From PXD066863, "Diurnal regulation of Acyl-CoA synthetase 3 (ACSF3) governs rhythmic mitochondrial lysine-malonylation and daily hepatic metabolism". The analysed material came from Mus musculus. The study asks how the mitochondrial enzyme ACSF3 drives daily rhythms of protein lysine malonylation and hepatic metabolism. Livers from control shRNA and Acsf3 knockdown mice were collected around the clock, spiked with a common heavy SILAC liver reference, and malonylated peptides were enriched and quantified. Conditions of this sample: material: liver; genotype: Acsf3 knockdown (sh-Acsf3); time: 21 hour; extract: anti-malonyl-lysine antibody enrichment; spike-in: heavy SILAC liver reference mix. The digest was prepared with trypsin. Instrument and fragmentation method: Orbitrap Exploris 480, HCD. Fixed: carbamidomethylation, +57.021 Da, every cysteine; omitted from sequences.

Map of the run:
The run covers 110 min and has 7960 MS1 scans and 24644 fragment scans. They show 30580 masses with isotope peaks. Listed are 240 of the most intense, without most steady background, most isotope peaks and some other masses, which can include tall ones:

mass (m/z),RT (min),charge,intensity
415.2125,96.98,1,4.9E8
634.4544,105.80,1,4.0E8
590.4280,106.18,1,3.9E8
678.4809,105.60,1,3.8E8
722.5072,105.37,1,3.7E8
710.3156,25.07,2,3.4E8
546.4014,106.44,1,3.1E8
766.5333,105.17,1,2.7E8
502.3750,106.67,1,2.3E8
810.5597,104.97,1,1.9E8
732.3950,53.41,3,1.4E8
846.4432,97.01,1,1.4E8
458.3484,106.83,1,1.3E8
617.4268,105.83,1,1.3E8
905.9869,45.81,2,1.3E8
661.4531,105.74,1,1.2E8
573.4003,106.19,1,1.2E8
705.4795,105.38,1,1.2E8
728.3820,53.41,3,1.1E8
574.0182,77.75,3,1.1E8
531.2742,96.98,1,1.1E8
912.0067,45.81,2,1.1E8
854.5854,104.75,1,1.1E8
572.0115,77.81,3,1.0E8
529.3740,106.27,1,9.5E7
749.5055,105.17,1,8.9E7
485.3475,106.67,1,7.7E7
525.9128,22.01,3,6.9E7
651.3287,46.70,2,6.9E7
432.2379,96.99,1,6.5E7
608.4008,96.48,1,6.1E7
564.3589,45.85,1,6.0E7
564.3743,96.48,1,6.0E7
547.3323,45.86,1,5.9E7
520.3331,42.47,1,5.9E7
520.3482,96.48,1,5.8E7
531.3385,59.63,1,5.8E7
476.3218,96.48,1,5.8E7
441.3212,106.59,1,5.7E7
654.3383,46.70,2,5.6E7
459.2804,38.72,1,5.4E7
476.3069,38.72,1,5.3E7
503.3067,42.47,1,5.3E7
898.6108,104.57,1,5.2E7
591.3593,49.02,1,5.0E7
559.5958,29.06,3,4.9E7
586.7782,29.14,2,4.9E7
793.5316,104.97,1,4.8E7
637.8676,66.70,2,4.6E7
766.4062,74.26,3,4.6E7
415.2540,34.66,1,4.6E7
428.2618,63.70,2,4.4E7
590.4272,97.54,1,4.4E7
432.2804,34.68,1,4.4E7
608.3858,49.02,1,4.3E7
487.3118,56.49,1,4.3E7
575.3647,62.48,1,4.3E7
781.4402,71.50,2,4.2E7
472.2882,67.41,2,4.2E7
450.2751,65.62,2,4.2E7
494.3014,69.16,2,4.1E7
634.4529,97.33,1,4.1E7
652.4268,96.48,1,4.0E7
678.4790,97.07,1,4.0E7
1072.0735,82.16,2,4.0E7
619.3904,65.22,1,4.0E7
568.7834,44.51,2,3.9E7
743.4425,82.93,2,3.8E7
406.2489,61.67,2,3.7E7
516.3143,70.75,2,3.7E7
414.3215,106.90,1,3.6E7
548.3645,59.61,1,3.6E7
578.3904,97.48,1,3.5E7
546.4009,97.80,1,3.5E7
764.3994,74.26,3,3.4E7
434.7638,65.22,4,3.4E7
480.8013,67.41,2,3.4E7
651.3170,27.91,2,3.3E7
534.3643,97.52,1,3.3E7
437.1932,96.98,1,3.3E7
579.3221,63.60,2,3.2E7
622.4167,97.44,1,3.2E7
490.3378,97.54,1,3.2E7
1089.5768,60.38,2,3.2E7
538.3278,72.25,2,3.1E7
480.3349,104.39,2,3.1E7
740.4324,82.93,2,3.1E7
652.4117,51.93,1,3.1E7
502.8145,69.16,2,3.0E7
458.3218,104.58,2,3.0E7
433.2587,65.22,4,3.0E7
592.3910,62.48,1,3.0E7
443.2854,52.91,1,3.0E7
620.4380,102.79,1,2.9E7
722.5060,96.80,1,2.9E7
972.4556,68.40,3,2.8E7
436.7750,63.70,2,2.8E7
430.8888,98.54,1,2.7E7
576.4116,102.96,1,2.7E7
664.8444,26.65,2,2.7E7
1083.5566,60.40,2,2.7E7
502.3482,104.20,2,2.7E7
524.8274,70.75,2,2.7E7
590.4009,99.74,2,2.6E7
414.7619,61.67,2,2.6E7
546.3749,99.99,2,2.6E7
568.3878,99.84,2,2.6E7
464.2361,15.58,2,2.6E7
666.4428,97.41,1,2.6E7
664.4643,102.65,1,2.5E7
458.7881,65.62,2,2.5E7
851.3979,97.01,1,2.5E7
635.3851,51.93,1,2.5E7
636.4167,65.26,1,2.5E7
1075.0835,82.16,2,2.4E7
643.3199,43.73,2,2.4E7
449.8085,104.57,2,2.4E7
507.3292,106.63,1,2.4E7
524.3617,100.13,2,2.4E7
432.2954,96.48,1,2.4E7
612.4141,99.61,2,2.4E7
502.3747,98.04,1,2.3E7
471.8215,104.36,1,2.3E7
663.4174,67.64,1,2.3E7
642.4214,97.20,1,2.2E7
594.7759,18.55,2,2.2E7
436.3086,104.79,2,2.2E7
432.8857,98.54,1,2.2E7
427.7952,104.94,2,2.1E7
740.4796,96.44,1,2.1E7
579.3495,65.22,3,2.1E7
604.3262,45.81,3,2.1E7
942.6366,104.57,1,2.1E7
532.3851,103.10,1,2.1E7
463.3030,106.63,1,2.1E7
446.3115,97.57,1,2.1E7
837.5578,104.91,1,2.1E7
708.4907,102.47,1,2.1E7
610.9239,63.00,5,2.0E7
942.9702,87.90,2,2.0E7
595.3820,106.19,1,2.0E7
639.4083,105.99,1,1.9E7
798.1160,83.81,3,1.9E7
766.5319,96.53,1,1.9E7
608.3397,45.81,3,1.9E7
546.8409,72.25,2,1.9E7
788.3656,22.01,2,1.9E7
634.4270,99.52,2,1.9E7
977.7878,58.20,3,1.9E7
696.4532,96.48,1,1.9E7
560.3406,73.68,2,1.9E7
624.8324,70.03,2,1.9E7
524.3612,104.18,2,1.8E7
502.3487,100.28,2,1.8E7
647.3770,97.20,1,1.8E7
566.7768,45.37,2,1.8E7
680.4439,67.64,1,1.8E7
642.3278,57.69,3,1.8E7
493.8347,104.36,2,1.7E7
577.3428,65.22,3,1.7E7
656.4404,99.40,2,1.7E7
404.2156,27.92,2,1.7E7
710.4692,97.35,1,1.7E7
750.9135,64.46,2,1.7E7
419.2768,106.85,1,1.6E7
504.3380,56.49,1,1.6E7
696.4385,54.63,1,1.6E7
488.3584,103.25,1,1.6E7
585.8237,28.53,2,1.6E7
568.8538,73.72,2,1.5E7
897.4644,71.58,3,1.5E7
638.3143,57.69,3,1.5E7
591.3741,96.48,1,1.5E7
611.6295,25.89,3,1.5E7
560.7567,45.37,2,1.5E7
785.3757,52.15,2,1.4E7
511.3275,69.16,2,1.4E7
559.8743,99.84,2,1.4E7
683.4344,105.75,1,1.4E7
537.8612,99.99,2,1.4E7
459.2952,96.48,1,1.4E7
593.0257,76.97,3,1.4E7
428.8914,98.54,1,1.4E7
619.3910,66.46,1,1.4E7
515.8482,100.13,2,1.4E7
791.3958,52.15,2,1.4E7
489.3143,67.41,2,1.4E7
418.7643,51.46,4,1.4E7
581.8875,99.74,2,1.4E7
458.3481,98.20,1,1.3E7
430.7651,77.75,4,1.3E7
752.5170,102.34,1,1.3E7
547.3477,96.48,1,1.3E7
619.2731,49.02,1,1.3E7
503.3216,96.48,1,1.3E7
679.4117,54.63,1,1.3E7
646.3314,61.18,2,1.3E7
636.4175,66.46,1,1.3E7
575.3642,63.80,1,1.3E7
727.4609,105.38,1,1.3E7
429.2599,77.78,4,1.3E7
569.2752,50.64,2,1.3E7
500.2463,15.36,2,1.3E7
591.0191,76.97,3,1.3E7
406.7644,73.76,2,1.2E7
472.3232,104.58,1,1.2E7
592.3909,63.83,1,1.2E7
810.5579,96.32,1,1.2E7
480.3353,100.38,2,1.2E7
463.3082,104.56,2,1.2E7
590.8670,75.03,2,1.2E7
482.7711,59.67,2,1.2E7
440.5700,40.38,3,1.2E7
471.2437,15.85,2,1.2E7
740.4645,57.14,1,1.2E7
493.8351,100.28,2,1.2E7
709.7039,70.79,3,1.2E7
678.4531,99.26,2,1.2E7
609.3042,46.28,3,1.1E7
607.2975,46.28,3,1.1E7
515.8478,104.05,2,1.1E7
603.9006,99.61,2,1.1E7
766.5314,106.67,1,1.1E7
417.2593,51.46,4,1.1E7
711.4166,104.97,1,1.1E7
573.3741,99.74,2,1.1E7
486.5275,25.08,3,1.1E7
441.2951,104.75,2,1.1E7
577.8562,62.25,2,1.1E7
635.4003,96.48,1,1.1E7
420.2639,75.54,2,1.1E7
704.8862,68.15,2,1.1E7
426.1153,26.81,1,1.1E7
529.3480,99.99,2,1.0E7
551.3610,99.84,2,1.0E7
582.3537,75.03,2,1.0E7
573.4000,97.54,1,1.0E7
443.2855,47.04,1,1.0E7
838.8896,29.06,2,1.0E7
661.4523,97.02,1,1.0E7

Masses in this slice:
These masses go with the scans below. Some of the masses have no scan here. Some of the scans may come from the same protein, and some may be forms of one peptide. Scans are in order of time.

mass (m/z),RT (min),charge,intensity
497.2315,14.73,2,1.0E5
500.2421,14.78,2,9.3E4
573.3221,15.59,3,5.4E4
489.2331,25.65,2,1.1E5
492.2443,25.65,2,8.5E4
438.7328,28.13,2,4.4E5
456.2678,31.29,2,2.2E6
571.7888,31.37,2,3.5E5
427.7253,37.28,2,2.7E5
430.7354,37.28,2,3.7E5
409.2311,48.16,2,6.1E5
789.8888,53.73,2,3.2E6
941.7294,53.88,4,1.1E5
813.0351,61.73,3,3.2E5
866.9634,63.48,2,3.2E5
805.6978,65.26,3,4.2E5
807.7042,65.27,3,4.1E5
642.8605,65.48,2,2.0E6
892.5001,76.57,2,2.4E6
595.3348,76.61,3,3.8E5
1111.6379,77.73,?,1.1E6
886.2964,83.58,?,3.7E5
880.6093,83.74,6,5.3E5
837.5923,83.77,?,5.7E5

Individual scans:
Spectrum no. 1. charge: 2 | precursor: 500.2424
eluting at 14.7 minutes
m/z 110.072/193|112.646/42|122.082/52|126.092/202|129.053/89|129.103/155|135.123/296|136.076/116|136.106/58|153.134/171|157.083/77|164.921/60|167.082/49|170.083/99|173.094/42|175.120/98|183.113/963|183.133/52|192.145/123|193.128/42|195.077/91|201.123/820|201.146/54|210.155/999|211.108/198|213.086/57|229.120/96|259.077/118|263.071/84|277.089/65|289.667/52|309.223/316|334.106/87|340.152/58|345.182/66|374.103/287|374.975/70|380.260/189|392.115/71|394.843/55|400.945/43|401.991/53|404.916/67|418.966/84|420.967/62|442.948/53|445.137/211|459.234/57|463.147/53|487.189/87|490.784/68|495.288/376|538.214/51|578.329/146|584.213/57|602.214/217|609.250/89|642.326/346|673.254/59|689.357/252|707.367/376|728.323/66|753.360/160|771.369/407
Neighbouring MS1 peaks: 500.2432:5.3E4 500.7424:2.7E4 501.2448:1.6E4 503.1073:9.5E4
Labelled peaks:
  153.13 y1 +K[Label:13C(6)]
  210.16 y2 +G
  309.22 y3 +V
  380.26 y4 +A
  495.29 y5 +D
  642.33 y6 +M[Oxidation]
  771.37 y7 +E
  229.12 b2 +EV
  135.12 y1-H2O
  136.11 y1-NH3
  192.15 y2-H2O
  193.13 y2-NH3
  578.33 y6-CH4SO
  707.37 y7-CH4SO
  753.36 y7-H2O
  211.11 b2-H2O
  340.15 b3-H2O
  487.19 b4-H2O
  602.21 b5-H2O
  673.25 b6-H2O
  201.12 a2
  259.08 int(EM[Oxidation]-H2O)
  263.07 int(M[Oxidation]D)
  277.09 int(EM[Oxidation])
  334.11 int(M[Oxidation]DA)
  374.10 int(EM[Oxidation]D-H2O)
  392.12 int(EM[Oxidation]D)
Sequence: EVEM[Oxidation]DAVGK[Label:13C(6)] (confident)
Source protein: Carbamoyl-phosphate synthase [ammonia], mitochondrial (Cps1, Q8C196)

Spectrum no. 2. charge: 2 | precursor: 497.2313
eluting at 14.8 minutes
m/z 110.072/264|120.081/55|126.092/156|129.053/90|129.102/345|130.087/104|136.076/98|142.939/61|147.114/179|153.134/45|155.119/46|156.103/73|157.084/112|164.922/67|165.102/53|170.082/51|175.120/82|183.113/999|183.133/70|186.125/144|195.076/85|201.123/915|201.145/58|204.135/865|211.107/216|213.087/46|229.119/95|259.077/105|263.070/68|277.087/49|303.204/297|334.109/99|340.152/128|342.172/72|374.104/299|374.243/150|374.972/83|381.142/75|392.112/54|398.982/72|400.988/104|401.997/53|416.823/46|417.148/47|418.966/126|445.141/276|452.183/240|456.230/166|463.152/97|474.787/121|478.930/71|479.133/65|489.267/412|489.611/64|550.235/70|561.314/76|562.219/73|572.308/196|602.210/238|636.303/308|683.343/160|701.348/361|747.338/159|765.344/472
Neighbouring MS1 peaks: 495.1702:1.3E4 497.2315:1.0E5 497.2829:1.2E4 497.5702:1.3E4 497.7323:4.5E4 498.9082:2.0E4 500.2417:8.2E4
Against scan 1, the neutral mass is about 6.02 Da lighter. The peaks in common include scan 1's b2. Moved by the same mass: that scan's y1 to 147.11, y2 to 204.14, y3 to 303.20, y4 to 374.24, y5 to 489.27.
Labelled peaks:
  147.11 y1 +K
  204.14 y2 +G
  303.20 y3 +V
  374.24 y4 +A
  489.27 y5 +D
  636.30 y6 +M[Oxidation]
  765.34 y7 +E
  229.12 b2 +EV
  129.10 y1-H2O
  130.09 y1-NH3
  186.13 y2-H2O
  572.31 y6-CH4SO
  701.35 y7-CH4SO
  747.34 y7-H2O
  211.11 b2-H2O
  340.15 b3-H2O
  602.21 b5-H2O
  201.12 a2
  259.08 int(EM[Oxidation]-H2O)
  263.07 int(M[Oxidation]D)
  277.09 int(EM[Oxidation])
  334.11 int(M[Oxidation]DA)
  374.10 int(EM[Oxidation]D-H2O)
  392.11 int(EM[Oxidation]D)
  463.15 int(EM[Oxidation]DA)
Sequence: EVEM[Oxidation]DAVGK (confident)
Source protein: Carbamoyl-phosphate synthase [ammonia], mitochondrial (Cps1, Q8C196)

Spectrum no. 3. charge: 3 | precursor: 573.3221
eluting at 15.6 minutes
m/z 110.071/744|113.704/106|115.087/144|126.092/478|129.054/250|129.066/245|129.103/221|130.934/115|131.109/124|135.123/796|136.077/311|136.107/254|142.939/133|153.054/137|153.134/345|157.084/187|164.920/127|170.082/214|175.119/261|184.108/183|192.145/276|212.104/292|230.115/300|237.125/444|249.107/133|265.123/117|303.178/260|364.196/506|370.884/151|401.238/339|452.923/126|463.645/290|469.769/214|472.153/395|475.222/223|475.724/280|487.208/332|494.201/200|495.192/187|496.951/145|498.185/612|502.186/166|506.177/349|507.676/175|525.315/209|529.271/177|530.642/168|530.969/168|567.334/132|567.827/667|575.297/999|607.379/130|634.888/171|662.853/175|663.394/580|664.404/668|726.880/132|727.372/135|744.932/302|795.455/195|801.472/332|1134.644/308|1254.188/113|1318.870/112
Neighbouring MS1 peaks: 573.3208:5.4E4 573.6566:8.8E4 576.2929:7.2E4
Labelled peaks:
  153.13 y1 +K[Label:13C(6)]
  664.40 y6
  801.47 y7 +H
  401.24 y7^2
  469.77 y8^2 +H
  1134.64 y10 +PV
  567.83 y10^2
  634.89 y11^2 +K[Label:13C(6)]
  663.39 y12^2 +G
  744.93 y13^2 +Y
  795.46 y14^2 +T
  530.64 y14^3
  129.07 b2 +GA
  230.12 b3 +T
  662.85 b13^2
  726.88 b14^2 +Q
  135.12 y1-H2O
  136.11 y1-NH3
  212.10 b3-H2O
  110.07 H immonium
  136.08 Y immonium
Sequence: GATYGK[Label:13C(6)]PVHHGVNQLK[Label:13C(6)] (confident)
Source protein: Large ribosomal subunit protein eL15 (Rpl15, Q9CZM2)

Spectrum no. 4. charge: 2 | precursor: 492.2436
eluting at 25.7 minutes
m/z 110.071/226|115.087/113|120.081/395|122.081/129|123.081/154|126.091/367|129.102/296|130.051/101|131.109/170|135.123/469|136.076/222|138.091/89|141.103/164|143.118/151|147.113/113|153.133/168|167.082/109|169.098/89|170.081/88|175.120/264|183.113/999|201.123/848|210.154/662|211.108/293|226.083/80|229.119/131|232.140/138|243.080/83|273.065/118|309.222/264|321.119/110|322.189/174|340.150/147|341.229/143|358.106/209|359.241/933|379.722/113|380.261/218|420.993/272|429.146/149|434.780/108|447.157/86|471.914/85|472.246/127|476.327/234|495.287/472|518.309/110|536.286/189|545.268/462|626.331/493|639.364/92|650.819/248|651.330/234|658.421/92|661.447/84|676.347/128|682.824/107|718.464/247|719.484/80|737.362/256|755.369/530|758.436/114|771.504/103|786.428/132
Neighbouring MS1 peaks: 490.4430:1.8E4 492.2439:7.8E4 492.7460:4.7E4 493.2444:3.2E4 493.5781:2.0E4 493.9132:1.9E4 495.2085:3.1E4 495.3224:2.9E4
Compared with scan 1, this peptide measures about 16.00 Da lighter. The peaks in common include scan 1's b2, y1, y2, y3, y4 and y5. Moved by the same mass: that scan's y6 to 626.33, y7 to 755.37.
Labelled peaks:
  153.13 y1 +K[Label:13C(6)]
  210.15 y2 +G
  309.22 y3 +V
  380.26 y4 +A
  495.29 y5 +D
  626.33 y6 +M
  755.37 y7 +E
  229.12 b2 +EV
  135.12 y1-H2O
  737.36 y7-H2O
  211.11 b2-H2O
  340.15 b3-H2O
  201.12 a2
  447.16 int(EMDA)
Sequence: EVEMDAVGK[Label:13C(6)] (confident)
Source protein: Carbamoyl-phosphate synthase [ammonia], mitochondrial (Cps1, Q8C196)

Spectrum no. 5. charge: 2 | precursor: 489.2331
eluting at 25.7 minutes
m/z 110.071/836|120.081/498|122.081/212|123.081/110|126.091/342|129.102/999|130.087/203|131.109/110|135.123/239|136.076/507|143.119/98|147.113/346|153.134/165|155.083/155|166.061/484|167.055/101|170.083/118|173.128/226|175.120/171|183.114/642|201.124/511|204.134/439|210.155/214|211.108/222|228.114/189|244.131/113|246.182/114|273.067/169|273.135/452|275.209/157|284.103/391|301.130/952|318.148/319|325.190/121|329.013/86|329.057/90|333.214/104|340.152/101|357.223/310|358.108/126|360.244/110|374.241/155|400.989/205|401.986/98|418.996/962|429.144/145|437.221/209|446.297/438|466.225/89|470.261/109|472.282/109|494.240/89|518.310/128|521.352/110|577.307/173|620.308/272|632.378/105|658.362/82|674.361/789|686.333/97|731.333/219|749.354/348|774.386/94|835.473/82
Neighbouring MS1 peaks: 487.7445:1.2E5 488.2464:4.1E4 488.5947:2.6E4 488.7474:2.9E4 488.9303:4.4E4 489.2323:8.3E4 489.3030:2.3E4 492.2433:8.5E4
Against scan 4, this peptide measures about 6.02 Da lighter. Shifted by that mass: that scan's y1 to 147.11, y2 to 204.13, y4 to 374.24, y6 to 620.31, y7 to 749.35.
Labelled peaks:
  147.11 y1 +K
  204.13 y2 +G
  374.24 y4 +AV
  620.31 y6 +MD
  749.35 y7 +E
  129.10 y1-H2O
  130.09 y1-NH3
  211.11 b2-H2O
  340.15 b3-H2O
  201.12 a2
Sequence: EVEMDAVGK (confident)
Source protein: Carbamoyl-phosphate synthase [ammonia], mitochondrial (Cps1, Q8C196)

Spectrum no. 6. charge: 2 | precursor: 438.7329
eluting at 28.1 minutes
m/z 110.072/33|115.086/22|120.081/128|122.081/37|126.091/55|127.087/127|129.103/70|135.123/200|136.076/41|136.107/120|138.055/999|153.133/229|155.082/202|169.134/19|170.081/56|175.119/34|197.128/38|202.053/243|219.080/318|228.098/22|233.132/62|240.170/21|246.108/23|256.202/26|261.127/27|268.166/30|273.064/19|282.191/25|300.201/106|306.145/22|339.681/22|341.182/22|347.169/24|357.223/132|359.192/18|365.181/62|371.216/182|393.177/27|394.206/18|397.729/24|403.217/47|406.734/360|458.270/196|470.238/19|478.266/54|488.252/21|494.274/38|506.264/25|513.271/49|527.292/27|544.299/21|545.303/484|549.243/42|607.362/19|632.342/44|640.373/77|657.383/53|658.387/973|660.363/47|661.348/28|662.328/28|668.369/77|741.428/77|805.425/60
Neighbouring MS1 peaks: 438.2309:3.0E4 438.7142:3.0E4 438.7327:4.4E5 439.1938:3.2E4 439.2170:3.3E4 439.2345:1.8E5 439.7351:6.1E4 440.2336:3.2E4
Labelled peaks:
  153.13 y1 +K[Label:13C(6)]
  300.20 y2 +F
  357.22 y3 +G
  458.27 y4 +T
  545.30 y5 +S
  658.39 y6 +L
  805.43 y7 +M[Oxidation]
  403.22 y7^2
  219.08 b2 +AM[Oxidation]
  135.12 y1-H2O
  136.11 y1-NH3
  282.19 y2-H2O
  527.29 y5-H2O
  640.37 y6-H2O
  741.43 y7-CH4SO
  371.22 y7-CH4SO^2
  394.21 y7-H2O^2
  155.08 b2-CH4SO
  268.17 b3-CH4SO
  406.73 prec-CH4SO^2
  228.10 int(STG-H2O)
  233.13 int(M[Oxidation]L-CO)
  246.11 int(STG)
  261.13 int(M[Oxidation]L)
  306.15 int(TGF)
  359.19 int(LSTG)
  393.18 int(STGF)
  120.08 F immonium
Sequence: AM[Oxidation]LSTGFK[Label:13C(6)] (confident)
Source protein: Carbamoyl-phosphate synthase [ammonia], mitochondrial (Cps1, Q8C196) (or a close relative)

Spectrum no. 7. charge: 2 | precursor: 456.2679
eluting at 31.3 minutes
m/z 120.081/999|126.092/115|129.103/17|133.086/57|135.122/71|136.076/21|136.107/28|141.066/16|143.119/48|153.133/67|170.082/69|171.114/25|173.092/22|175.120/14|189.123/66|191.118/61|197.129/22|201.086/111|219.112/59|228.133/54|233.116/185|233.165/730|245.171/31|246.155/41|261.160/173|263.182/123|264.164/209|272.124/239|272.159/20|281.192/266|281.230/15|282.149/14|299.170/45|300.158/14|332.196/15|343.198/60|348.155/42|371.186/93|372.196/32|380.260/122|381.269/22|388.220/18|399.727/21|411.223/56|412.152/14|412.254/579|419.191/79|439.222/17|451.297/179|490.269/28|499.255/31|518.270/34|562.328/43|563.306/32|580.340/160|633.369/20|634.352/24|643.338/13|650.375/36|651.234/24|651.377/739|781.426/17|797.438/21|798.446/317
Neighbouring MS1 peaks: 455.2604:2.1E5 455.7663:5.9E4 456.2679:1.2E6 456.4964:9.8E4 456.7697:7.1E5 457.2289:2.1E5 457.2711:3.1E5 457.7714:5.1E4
Labelled peaks:
  153.13 y1 +K[Label:13C(6)]
  281.19 y2 +Q
  380.26 y3 +V
  451.30 y4 +A
  580.34 y5 +E
  651.38 y6 +A
  798.45 y7 +F
  399.73 y7^2
  261.16 b2 +LF
  332.20 b3 +A
  135.12 y1-H2O
  136.11 y1-NH3
  263.18 y2-H2O
  264.16 y2-NH3
  562.33 y5-H2O
  633.37 y6-H2O
  634.35 y6-NH3
  781.43 y7-NH3
  233.17 a2
  143.12 int(AV-CO)
  171.11 int(AV)
  173.09 int(AE-CO)
  191.12 int(FA-CO)
  201.09 int(AE)
  219.11 int(FA)
  228.13 int(VQ)
  272.12 int(AEA)
  299.17 int(AVQ)
  300.16 int(EAV)
  348.16 int(FAE)
  419.19 int(FAEA)
  120.08 F immonium
Sequence: LFAEAVQK[Label:13C(6)] (confident)
Source protein: Carbamoyl-phosphate synthase [ammonia], mitochondrial (Cps1, Q8C196)

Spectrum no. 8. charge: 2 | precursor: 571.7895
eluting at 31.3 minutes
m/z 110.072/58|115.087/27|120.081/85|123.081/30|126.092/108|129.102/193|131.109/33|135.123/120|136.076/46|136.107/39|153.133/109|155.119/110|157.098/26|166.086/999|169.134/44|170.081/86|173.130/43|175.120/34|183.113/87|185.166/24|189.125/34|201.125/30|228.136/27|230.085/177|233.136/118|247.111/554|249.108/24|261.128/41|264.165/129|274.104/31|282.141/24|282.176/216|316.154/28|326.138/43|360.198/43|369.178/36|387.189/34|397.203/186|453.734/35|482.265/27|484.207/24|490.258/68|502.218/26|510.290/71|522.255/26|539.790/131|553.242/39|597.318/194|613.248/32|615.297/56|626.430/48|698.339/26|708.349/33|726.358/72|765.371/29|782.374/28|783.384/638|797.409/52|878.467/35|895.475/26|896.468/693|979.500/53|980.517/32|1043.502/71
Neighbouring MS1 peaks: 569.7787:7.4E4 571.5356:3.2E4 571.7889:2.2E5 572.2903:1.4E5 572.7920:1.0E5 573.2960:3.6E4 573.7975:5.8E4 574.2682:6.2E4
Labelled peaks:
  153.13 y1 +K[Label:13C(6)]
  282.18 y2 +E
  397.20 y3 +D
  510.29 y4 +I
  597.32 y5 +S
  726.36 y6 +E
  783.38 y7 +G
  896.47 y8 +I
  1043.50 y9 +M[Oxidation]
  522.26 y9^2
  247.11 b2 +VM[Oxidation]
  360.20 b3 +I
  135.12 y1-H2O
  136.11 y1-NH3
  264.17 y2-H2O
  708.35 y6-H2O
  765.37 y7-H2O
  979.50 y9-CH4SO
  490.26 y9-CH4SO^2
  183.11 b2-CH4SO
  482.27 b5-CH4SO
  797.41 b8-CH4SO
  539.79 prec-CH4SO^2
  173.13 int(SI-CO)
  201.13 int(SI)
  261.13 int(M[Oxidation]I)
  274.10 int(GES)
  387.19 int(IGES)
Sequence: VM[Oxidation]IGESIDEK[Label:13C(6)] (confident)
Source protein: Carbamoyl-phosphate synthase [ammonia], mitochondrial (Cps1, Q8C196)

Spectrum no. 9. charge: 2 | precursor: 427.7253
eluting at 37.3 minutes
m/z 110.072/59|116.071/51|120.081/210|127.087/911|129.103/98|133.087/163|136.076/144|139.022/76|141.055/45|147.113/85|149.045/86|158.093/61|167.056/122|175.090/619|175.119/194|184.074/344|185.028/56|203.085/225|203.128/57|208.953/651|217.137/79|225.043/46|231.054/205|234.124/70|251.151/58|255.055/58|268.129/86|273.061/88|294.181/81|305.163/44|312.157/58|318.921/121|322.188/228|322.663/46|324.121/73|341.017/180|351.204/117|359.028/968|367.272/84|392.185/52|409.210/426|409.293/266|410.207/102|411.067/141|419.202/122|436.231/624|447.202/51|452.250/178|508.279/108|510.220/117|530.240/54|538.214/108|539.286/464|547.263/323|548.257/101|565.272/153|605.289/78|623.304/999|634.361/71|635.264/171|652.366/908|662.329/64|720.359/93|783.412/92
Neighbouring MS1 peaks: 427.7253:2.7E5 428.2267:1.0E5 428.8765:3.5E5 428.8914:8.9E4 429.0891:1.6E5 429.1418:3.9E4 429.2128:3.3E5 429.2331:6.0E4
Labelled peaks:
  147.11 y1 +K
  294.18 y2 +F
  351.20 y3 +G
  452.25 y4 +T
  539.29 y5 +S
  652.37 y6 +L
  783.41 y7 +M
  203.09 b2 +AM
  129.10 y1-H2O
  634.36 y6-H2O
  175.09 a2
  120.08 F immonium
Sequence: AMLSTGFK (confident)
Source protein: Carbamoyl-phosphate synthase [ammonia], mitochondrial (Cps1, Q8C196) (or a close relative)

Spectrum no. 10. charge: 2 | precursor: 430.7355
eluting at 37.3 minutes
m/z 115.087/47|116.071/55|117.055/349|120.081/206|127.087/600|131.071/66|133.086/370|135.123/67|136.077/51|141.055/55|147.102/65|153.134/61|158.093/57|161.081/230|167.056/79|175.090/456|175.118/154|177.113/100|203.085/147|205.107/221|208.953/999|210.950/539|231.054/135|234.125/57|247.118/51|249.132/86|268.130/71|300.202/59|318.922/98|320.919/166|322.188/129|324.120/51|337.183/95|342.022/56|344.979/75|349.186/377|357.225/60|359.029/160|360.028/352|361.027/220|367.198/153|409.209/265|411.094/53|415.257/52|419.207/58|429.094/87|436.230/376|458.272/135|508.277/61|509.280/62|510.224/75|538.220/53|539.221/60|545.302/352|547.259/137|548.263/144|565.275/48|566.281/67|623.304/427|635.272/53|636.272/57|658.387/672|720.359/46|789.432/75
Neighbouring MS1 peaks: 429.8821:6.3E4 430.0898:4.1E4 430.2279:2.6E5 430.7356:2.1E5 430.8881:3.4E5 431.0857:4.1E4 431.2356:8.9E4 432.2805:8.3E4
Against scan 9, the neutral mass is about 6.02 Da heavier. Shared peaks include scan 9's b2. Moved by the same mass: scan 9's y1 to 153.13, y2 to 300.20, y3 to 357.23, y4 to 458.27, y5 to 545.30.
Labelled peaks:
  153.13 y1 +K[Label:13C(6)]
  300.20 y2 +F
  357.23 y3 +G
  458.27 y4 +T
  545.30 y5 +S
  658.39 y6 +L
  789.43 y7 +M
  203.09 b2 +AM
  135.12 y1-H2O
  175.09 a2
  120.08 F immonium
Sequence: AMLSTGFK[Label:13C(6)] (confident)
Source protein: Carbamoyl-phosphate synthase [ammonia], mitochondrial (Cps1, Q8C196) (or a close relative)

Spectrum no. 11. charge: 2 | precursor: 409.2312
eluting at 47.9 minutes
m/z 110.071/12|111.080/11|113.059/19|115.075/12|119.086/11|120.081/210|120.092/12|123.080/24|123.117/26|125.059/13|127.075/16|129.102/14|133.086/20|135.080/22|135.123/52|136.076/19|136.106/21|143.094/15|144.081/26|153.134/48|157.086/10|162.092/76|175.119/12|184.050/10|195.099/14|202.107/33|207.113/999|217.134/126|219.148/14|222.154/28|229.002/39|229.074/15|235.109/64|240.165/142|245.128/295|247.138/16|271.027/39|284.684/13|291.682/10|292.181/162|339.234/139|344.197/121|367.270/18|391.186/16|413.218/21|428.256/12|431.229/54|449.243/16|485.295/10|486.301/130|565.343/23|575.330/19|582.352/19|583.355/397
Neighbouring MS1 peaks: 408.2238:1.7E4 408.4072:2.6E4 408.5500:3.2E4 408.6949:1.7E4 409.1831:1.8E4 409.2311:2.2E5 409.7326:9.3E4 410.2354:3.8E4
Labelled peaks:
  153.13 y1 +K[Label:13C(6)]
  240.17 y2 +S
  339.23 y3 +V
  486.30 y4 +F
  583.36 y5 +P
  292.18 y5^2
  235.11 b2 +SF
  135.12 y1-H2O
  136.11 y1-NH3
  222.15 y2-H2O
  565.34 y5-H2O
  207.11 a2
  217.13 int(FP-CO)
  245.13 int(FP)
  344.20 int(PFV)
  431.23 int(PFVS)
  120.08 F immonium
Sequence: SFPFVSK[Label:13C(6)] (confident)
Source protein: Carbamoyl-phosphate synthase [ammonia], mitochondrial (Cps1, Q8C196) (or a close relative)

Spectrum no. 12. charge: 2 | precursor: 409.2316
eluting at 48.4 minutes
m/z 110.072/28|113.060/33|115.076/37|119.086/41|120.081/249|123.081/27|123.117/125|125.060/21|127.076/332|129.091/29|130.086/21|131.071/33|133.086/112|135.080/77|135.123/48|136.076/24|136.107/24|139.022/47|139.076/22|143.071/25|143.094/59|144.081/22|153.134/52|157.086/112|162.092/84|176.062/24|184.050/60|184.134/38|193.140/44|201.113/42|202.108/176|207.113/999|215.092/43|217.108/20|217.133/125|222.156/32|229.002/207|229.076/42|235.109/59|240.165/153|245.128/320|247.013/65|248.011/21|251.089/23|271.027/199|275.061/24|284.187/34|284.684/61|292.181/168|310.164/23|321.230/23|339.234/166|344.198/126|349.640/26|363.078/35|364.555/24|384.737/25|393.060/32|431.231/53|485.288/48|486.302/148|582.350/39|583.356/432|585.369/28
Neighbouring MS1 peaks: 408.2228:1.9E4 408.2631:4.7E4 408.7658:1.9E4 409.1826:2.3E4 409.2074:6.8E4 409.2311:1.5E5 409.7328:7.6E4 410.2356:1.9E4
The same precursor as scan 11. The peaks in common include that scan's b2, y1, y2, y3, y4, y5 and y5^2.
Labelled peaks:
  153.13 y1 +K[Label:13C(6)]
  240.17 y2 +S
  339.23 y3 +V
  486.30 y4 +F
  583.36 y5 +P
  292.18 y5^2
  235.11 b2 +SF
  135.12 y1-H2O
  136.11 y1-NH3
  222.16 y2-H2O
  207.11 a2
  217.13 int(FP-CO)
  245.13 int(FP)
  344.20 int(PFV)
  431.23 int(PFVS)
  120.08 F immonium
Sequence: SFPFVSK[Label:13C(6)] (confident)
Source protein: Carbamoyl-phosphate synthase [ammonia], mitochondrial (Cps1, Q8C196) (or a close relative)

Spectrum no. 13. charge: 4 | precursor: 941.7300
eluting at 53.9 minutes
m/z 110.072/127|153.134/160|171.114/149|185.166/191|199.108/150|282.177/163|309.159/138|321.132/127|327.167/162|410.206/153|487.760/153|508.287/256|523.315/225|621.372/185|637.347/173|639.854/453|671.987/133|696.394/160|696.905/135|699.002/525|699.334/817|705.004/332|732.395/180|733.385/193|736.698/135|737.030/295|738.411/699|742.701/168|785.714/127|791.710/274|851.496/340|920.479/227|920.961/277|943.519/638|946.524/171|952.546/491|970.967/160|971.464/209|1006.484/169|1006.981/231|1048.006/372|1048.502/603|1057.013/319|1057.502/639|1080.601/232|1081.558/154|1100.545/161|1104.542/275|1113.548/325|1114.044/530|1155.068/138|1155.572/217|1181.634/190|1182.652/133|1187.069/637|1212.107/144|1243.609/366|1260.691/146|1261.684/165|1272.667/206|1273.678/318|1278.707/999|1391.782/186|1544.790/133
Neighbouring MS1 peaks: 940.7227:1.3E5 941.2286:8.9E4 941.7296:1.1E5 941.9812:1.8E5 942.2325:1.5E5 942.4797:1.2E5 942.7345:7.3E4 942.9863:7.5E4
Labelled peaks:
  153.13 y1 +K[Label:13C(6)]
  282.18 y2 +E
  523.32 y5 +GAI
  738.41 y7 +SQ
  851.50 y8 +I
  952.55 y9 +T
  1080.60 y10 +Q
  1181.63 y11 +T
  1278.71 y12 +P
  639.85 y12^2
  1391.78 y13 +L
  696.39 y13^2
  1048.50 y30^3
  1155.57 y33^3 +HAI
  508.29 b5
  621.37 b6 +I
  487.76 b9^2 +SEH
  1544.79 b15
  970.97 b19^2
  1006.48 b20^2 +A
  1057.01 b21^2 +T
  705.00 b21^3
  1113.55 b22^2 +L
  742.70 b22^3
  1187.07 b23^2 +M[Oxidation]
  791.71 b23^3
  1243.61 b24^2 +L
  1260.69 y12-H2O
  1261.68 y12-NH3
  1048.01 b21-H2O^2
  1104.54 b22-H2O^2
  185.17 a2
  171.11 int(PT-CO)
  199.11 int(PT)
  309.16 int(PTQ-H2O)
  327.17 int(PTQ)
  110.07 H immonium
  971.46 b19^2 M+1
  1006.98 b20^2 M+1
  1114.04 b22^2 M+1
Sequence: VISHAISEHVEDAGVHSGDATLM[Oxidation]LPTQTISQGAIEK[Label:13C(6)] (confident)
Source protein: Carbamoyl-phosphate synthase [ammonia], mitochondrial (Cps1, Q8C196)

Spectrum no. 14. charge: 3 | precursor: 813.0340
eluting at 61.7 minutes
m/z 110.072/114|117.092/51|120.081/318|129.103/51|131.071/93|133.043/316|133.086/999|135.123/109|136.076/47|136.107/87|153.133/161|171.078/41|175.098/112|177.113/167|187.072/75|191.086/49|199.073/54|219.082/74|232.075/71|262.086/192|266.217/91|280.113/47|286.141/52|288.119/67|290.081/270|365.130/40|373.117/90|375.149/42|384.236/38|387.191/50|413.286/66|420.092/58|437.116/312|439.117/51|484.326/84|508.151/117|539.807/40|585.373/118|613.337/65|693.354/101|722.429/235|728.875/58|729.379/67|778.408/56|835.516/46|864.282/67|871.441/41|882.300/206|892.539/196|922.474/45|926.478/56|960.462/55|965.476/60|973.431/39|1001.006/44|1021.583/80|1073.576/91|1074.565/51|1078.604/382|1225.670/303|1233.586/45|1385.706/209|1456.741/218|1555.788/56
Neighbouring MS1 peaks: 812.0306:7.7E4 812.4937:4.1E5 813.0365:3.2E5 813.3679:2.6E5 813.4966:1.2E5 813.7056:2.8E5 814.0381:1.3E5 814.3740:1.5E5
Labelled peaks:
  153.13 y1 +K[Label:13C(6)]
  266.22 y2 +L
  413.29 y3 +F
  484.33 y4 +A
  585.37 y5 +T
  722.43 y6 +H
  835.52 y7 +I
  892.54 y8 +G
  1021.58 y9 +E
  1078.60 y10 +G
  539.81 y10^2
  1225.67 y11 +F
  613.34 y11^2
  1385.71 y12 +C
  693.35 y12^2
  1456.74 y13 +A
  728.88 y13^2
  1555.79 y14 +V
  778.41 y14^2
  871.44 y16^2 +GE
  965.48 y18^2 +ST
  1001.01 y19^2 +A
  290.08 b2 +CE
  437.12 b3 +M[Oxidation]
  508.15 b4 +A
  882.30 b8
  135.12 y1-H2O
  136.11 y1-NH3
  373.12 b3-CH4SO
  864.28 b8-H2O
  133.04 a1
  262.09 a2
  187.07 int(GE)
  191.09 int(M[Oxidation]A-CO)
  219.08 int(M[Oxidation]A)
  232.08 int(AC)
  286.14 int(GEV)
  288.12 int(TGE)
  365.13 int(CFG)
  375.15 int(STGE)
  387.19 int(TGEV)
  110.07 H immonium
  120.08 F immonium
  729.38 y13^2 M+1
Sequence: CEM[Oxidation]ASTGEVACFGEGIHTAFLK[Label:13C(6)] (confident)
Source protein: Carbamoyl-phosphate synthase [ammonia], mitochondrial (Cps1, Q8C196)

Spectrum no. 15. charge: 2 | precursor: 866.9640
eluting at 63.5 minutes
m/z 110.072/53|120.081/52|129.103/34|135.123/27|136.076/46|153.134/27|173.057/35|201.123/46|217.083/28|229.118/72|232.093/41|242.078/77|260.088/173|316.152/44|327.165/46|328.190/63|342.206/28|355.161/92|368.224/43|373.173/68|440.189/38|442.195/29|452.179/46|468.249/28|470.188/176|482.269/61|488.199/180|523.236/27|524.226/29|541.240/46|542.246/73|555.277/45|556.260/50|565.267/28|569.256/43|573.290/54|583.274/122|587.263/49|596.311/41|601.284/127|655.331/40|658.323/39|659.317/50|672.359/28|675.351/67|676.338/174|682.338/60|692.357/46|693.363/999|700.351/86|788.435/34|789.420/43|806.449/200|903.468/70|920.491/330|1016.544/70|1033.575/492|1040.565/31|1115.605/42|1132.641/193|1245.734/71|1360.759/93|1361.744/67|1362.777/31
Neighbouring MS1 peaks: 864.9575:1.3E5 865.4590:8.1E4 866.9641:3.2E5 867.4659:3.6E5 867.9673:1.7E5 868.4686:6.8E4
Labelled peaks:
  153.13 y1 +K[Label:13C(6)]
  368.22 y3 +NT
  482.27 y4 +N
  596.31 y5 +N
  693.36 y6 +P
  806.45 y7 +L
  920.49 y8 +N
  1033.58 y9 +I
  1132.64 y10 +V
  1245.73 y11 +L
  1360.76 y12 +D
  173.06 b2 +DG
  260.09 b3 +S
  373.17 b4 +I
  488.20 b5 +D
  601.28 b6 +L
  700.35 b7 +V
  1040.57 b10 +INL
  135.12 y1-H2O
  675.35 y6-H2O
  676.34 y6-NH3
  788.44 y7-H2O
  789.42 y7-NH3
  903.47 y8-NH3
  1016.54 y9-NH3
  242.08 b3-H2O
  355.16 b4-H2O
  470.19 b5-H2O
  583.27 b6-H2O
  682.34 b7-H2O
  232.09 a3
  573.29 a6
  672.36 a7
  201.12 int(SI)
  229.12 int(ID)
  316.15 int(SID)
  328.19 int(DLV)
  342.21 int(IDL)
  440.19 int(PNNN)
  541.24 int(PNNNT)
Sequence: DGSIDLVINLPNNNTK[Label:13C(6)] (confident)
Source protein: Carbamoyl-phosphate synthase [ammonia], mitochondrial (Cps1, Q8C196)

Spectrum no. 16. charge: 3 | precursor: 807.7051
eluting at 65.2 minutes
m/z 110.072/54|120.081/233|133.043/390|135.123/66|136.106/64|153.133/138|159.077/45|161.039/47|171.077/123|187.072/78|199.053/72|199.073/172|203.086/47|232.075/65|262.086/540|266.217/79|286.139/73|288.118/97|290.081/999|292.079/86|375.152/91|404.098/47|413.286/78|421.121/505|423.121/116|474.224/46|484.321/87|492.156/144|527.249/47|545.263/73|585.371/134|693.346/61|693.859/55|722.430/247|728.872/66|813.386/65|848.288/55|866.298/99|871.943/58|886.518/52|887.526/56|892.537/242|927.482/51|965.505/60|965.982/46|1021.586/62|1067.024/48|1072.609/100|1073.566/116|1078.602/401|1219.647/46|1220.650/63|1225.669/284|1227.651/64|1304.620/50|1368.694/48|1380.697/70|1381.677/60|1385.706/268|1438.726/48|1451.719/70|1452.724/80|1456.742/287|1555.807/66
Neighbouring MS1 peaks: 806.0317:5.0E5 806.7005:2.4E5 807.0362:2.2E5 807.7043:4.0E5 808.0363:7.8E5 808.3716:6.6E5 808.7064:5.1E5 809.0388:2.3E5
Compared with scan 14, the neutral mass is about 15.99 Da lighter. Recurring here: scan 14's y8, y9, y10, y11, y12, y13, y13^2 and y14. Shifted by that mass: that scan's b3 to 421.12, b4 to 492.16, b8 to 866.30.
Labelled peaks:
  153.13 y1 +K[Label:13C(6)]
  266.22 y2 +L
  413.29 y3 +F
  484.32 y4 +A
  585.37 y5 +T
  722.43 y6 +H
  892.54 y8 +GI
  1021.59 y9 +E
  1078.60 y10 +G
  1225.67 y11 +F
  1385.71 y12 +C
  1456.74 y13 +A
  728.87 y13^2
  1555.81 y14 +V
  290.08 b2 +CE
  421.12 b3 +M
  492.16 b4 +A
  866.30 b8
  135.12 y1-H2O
  136.11 y1-NH3
  1438.73 y13-H2O
  848.29 b8-H2O
  133.04 a1
  262.09 a2
  159.08 int(AS)
  187.07 int(GE)
  203.09 int(MA)
  232.08 int(AC)
  286.14 int(GEV)
  288.12 int(TGE)
  375.15 int(STGE)
  110.07 H immonium
  120.08 F immonium
Sequence: CEMASTGEVACFGEGIHTAFLK[Label:13C(6)] (confident)
Source protein: Carbamoyl-phosphate synthase [ammonia], mitochondrial (Cps1, Q8C196)

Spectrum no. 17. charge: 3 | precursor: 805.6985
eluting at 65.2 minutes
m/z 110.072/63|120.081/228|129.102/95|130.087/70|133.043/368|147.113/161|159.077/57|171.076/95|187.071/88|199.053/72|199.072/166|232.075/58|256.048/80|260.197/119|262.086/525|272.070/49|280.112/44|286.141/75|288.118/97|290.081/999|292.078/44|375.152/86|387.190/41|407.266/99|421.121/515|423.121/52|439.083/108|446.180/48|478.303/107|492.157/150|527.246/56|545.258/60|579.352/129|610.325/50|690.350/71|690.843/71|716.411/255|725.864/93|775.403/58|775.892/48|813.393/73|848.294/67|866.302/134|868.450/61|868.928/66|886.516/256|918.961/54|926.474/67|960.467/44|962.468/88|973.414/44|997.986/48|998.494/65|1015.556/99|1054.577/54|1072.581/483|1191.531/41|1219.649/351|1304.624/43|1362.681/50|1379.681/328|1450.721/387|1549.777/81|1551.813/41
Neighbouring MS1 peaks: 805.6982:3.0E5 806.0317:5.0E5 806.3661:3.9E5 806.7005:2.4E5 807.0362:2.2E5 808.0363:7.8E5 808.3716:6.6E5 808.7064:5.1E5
Against scan 16, the neutral mass is about 6.02 Da lighter. The peaks in common include that scan's b2, b3, b4 and b8. Moved by the same mass: scan 16's y1 to 147.11, y2 to 260.20, y3 to 407.27, y4 to 478.30, y5 to 579.35.
Labelled peaks:
  147.11 y1 +K
  260.20 y2 +L
  407.27 y3 +F
  478.30 y4 +A
  579.35 y5 +T
  716.41 y6 +H
  886.52 y8 +GI
  1015.56 y9 +E
  1072.58 y10 +G
  1219.65 y11 +F
  610.33 y11^2
  1379.68 y12 +C
  690.35 y12^2
  1450.72 y13 +A
  725.86 y13^2
  1549.78 y14 +V
  775.40 y14^2
  962.47 y18^2
  997.99 y19^2 +A
  290.08 b2 +CE
  421.12 b3 +M
  492.16 b4 +A
  866.30 b8
  129.10 y1-H2O
  130.09 y1-NH3
  1054.58 y10-H2O
  272.07 b2-H2O
  848.29 b8-H2O
  133.04 a1
  262.09 a2
  159.08 int(AS)
  187.07 int(GE)
  232.08 int(AC)
  286.14 int(GEV)
  288.12 int(TGE)
  375.15 int(STGE)
  387.19 int(TGEV)
  110.07 H immonium
  120.08 F immonium
  998.49 y19^2 M+1
Sequence: CEMASTGEVACFGEGIHTAFLK (confident)
Source protein: Carbamoyl-phosphate synthase [ammonia], mitochondrial (Cps1, Q8C196)

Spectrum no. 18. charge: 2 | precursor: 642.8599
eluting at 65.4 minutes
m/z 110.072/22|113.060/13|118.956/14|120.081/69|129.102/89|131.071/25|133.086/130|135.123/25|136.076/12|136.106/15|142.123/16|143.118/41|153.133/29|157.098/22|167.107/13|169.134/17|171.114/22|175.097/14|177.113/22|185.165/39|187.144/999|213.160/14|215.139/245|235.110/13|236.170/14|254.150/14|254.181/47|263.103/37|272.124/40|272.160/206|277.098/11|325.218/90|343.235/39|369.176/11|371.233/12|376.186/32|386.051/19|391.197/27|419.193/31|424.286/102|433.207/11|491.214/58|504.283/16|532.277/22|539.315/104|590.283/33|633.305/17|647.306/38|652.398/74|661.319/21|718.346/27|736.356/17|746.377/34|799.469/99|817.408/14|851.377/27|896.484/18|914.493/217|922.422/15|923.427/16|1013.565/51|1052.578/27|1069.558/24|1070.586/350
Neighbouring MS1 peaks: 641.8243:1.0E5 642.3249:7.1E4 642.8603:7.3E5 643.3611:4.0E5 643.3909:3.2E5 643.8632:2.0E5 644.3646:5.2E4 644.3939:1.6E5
Labelled peaks:
  153.13 y1 +K[Label:13C(6)]
  254.18 y2 +T
  325.22 y3 +A
  424.29 y4 +V
  539.32 y5 +D
  652.40 y6 +I
  799.47 y7 +F
  914.49 y8 +D
  1013.57 y9 +V
  1070.59 y10 +G
  215.14 b2 +TL
  272.16 b3 +G
  371.23 b4 +V
  135.12 y1-H2O
  136.11 y1-NH3
  236.17 y2-H2O
  896.48 y8-H2O
  1052.58 y10-H2O
  254.15 b3-H2O
  187.14 a2
  343.24 a4
  129.10 int(GV-CO)
  143.12 int(LG-CO)
  157.10 int(GV)
  171.11 int(LG)
  235.11 int(DF-CO)
  263.10 int(DF)
  272.12 int(GVD)
  376.19 int(DFI)
  419.19 int(GVDF)
  491.21 int(DFID)
  120.08 F immonium
Sequence: TLGVDFIDVATK[Label:13C(6)] (confident)
Source protein: Carbamoyl-phosphate synthase [ammonia], mitochondrial (Cps1, Q8C196)

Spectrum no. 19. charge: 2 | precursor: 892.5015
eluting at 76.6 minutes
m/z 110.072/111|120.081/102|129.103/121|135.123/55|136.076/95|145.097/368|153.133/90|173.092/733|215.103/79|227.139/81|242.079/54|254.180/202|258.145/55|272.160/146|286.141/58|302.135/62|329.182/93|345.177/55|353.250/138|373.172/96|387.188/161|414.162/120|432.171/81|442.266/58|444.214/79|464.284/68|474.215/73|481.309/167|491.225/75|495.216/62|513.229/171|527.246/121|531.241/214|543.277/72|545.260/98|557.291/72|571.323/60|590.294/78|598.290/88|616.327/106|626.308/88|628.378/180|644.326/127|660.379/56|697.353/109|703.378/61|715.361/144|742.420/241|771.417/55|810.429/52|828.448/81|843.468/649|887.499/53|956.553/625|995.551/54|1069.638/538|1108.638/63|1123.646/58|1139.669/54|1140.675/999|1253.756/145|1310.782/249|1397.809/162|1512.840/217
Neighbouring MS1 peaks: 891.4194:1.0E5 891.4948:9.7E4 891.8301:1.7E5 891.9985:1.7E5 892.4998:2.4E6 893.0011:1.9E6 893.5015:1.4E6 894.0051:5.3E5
Labelled peaks:
  153.13 y1 +K[Label:13C(6)]
  254.18 y2 +T
  353.25 y3 +V
  481.31 y4 +Q
  628.38 y5 +F
  742.42 y6 +N
  843.47 y7 +T
  956.55 y8 +L
  1069.64 y9 +L
  1140.68 y10 +A
  1253.76 y11 +I
  1310.78 y12 +G
  1397.81 y13 +S
  1512.84 y14 +D
  173.09 b2 +TA
  272.16 b3 +V
  387.19 b4 +D
  474.22 b5 +S
  531.24 b6 +G
  644.33 b7 +I
  715.36 b8 +A
  828.45 b9 +L
  135.12 y1-H2O
  464.28 y4-NH3
  1123.65 y10-NH3
  513.23 b6-H2O
  697.35 b8-H2O
  810.43 b9-H2O
  145.10 a2
  616.33 a7
  215.10 int(VD)
  258.15 int(SGI)
  286.14 int(AVD)
  302.14 int(VDS)
  329.18 int(LTN)
  373.17 int(AVDS)
  442.27 int(LLTN)
  491.23 int(TNFQ)
  120.08 F immonium
Sequence: TAVDSGIALLTNFQVTK[Label:13C(6)] (confident)
Source protein: Carbamoyl-phosphate synthase [ammonia], mitochondrial (Cps1, Q8C196)

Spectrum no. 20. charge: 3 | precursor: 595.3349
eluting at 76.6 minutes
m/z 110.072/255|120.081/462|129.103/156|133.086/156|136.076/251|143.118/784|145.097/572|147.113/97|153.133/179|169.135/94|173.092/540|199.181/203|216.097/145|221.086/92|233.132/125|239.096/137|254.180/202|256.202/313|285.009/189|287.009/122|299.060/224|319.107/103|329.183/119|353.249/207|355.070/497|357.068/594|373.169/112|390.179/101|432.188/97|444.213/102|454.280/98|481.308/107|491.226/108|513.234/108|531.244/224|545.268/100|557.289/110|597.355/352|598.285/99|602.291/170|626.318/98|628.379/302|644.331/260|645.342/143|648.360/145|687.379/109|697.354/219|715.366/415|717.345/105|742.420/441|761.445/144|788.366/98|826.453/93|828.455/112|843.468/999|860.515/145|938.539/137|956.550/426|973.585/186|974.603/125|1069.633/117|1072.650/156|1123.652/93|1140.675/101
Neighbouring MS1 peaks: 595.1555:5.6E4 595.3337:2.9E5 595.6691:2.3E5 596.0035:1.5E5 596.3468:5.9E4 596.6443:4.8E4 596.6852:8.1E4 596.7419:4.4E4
Same neutral mass as scan 19, at another charge and at about the same time. Recurring here: that scan's y3, y4, y5, y6, y7, y8, y9 and y10.
Labelled peaks:
  153.13 y1 +K[Label:13C(6)]
  254.18 y2 +T
  353.25 y3 +V
  481.31 y4 +Q
  628.38 y5 +F
  742.42 y6 +N
  843.47 y7 +T
  956.55 y8 +L
  1069.63 y9 +L
  1140.68 y10 +A
  173.09 b2 +TA
  531.24 b6
  644.33 b7 +I
  715.37 b8 +A
  828.46 b9 +L
  826.45 y7-NH3
  938.54 y8-H2O
  1123.65 y10-NH3
  513.23 b6-H2O
  626.32 b7-H2O
  697.35 b8-H2O
  145.10 a2
  216.10 int(TN)
  329.18 int(LTN)
  373.17 int(AVDS)
  390.18 int(NFQ)
  491.23 int(TNFQ)
  120.08 F immonium
Sequence: TAVDSGIALLTNFQVTK[Label:13C(6)] (confident)
Source protein: Carbamoyl-phosphate synthase [ammonia], mitochondrial (Cps1, Q8C196)

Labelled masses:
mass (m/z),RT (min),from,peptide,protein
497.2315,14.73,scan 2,EVEM[Oxidation]DAVGK,Cps1
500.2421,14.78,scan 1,EVEM[Oxidation]DAVGK[Label:13C(6)],Cps1
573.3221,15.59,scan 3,GATYGK[Label:13C(6)]PVHHGVNQLK[Label:13C(6)],Rpl15
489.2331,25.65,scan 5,EVEMDAVGK,Cps1
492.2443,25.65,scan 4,EVEMDAVGK[Label:13C(6)],Cps1
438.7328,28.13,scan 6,AM[Oxidation]LSTGFK[Label:13C(6)],Cps1 (or a close relative)
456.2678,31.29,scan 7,LFAEAVQK[Label:13C(6)],Cps1
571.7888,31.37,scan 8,VM[Oxidation]IGESIDEK[Label:13C(6)],Cps1
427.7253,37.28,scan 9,AMLSTGFK,Cps1 (or a close relative)
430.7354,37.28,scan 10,AMLSTGFK[Label:13C(6)],Cps1 (or a close relative)
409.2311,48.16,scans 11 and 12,SFPFVSK[Label:13C(6)],Cps1 (or a close relative)
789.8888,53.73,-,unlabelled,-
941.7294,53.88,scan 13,VISHAISEHVEDAGVHSGDATLM[Oxidation]LPTQTISQGAIEK[Label:13C(6)],Cps1
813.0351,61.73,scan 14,CEM[Oxidation]ASTGEVACFGEGIHTAFLK[Label:13C(6)],Cps1
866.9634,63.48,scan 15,DGSIDLVINLPNNNTK[Label:13C(6)],Cps1
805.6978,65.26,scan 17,CEMASTGEVACFGEGIHTAFLK,Cps1
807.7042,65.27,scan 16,CEMASTGEVACFGEGIHTAFLK[Label:13C(6)],Cps1
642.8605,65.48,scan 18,TLGVDFIDVATK[Label:13C(6)],Cps1
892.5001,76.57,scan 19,TAVDSGIALLTNFQVTK[Label:13C(6)],Cps1
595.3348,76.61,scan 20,TAVDSGIALLTNFQVTK[Label:13C(6)],Cps1
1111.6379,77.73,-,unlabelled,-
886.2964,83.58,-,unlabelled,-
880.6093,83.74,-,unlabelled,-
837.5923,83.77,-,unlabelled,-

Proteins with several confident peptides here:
- Scans 1, 2, 4, 5, 6, 7, 8, 9, 10, 11, 12, 13, 14, 15, 16, 17, 18, 19 and 20: 10 peptides of Carbamoyl-phosphate synthase [ammonia], mitochondrial (Cps1, Q8C196). These scans cover residues 1175-1183, 1187-1222, 1263-1291, 1327-1356, 1429-1444 and 1455-1479 of its 1500 residues. 2 of the peptides could also come from a close relative.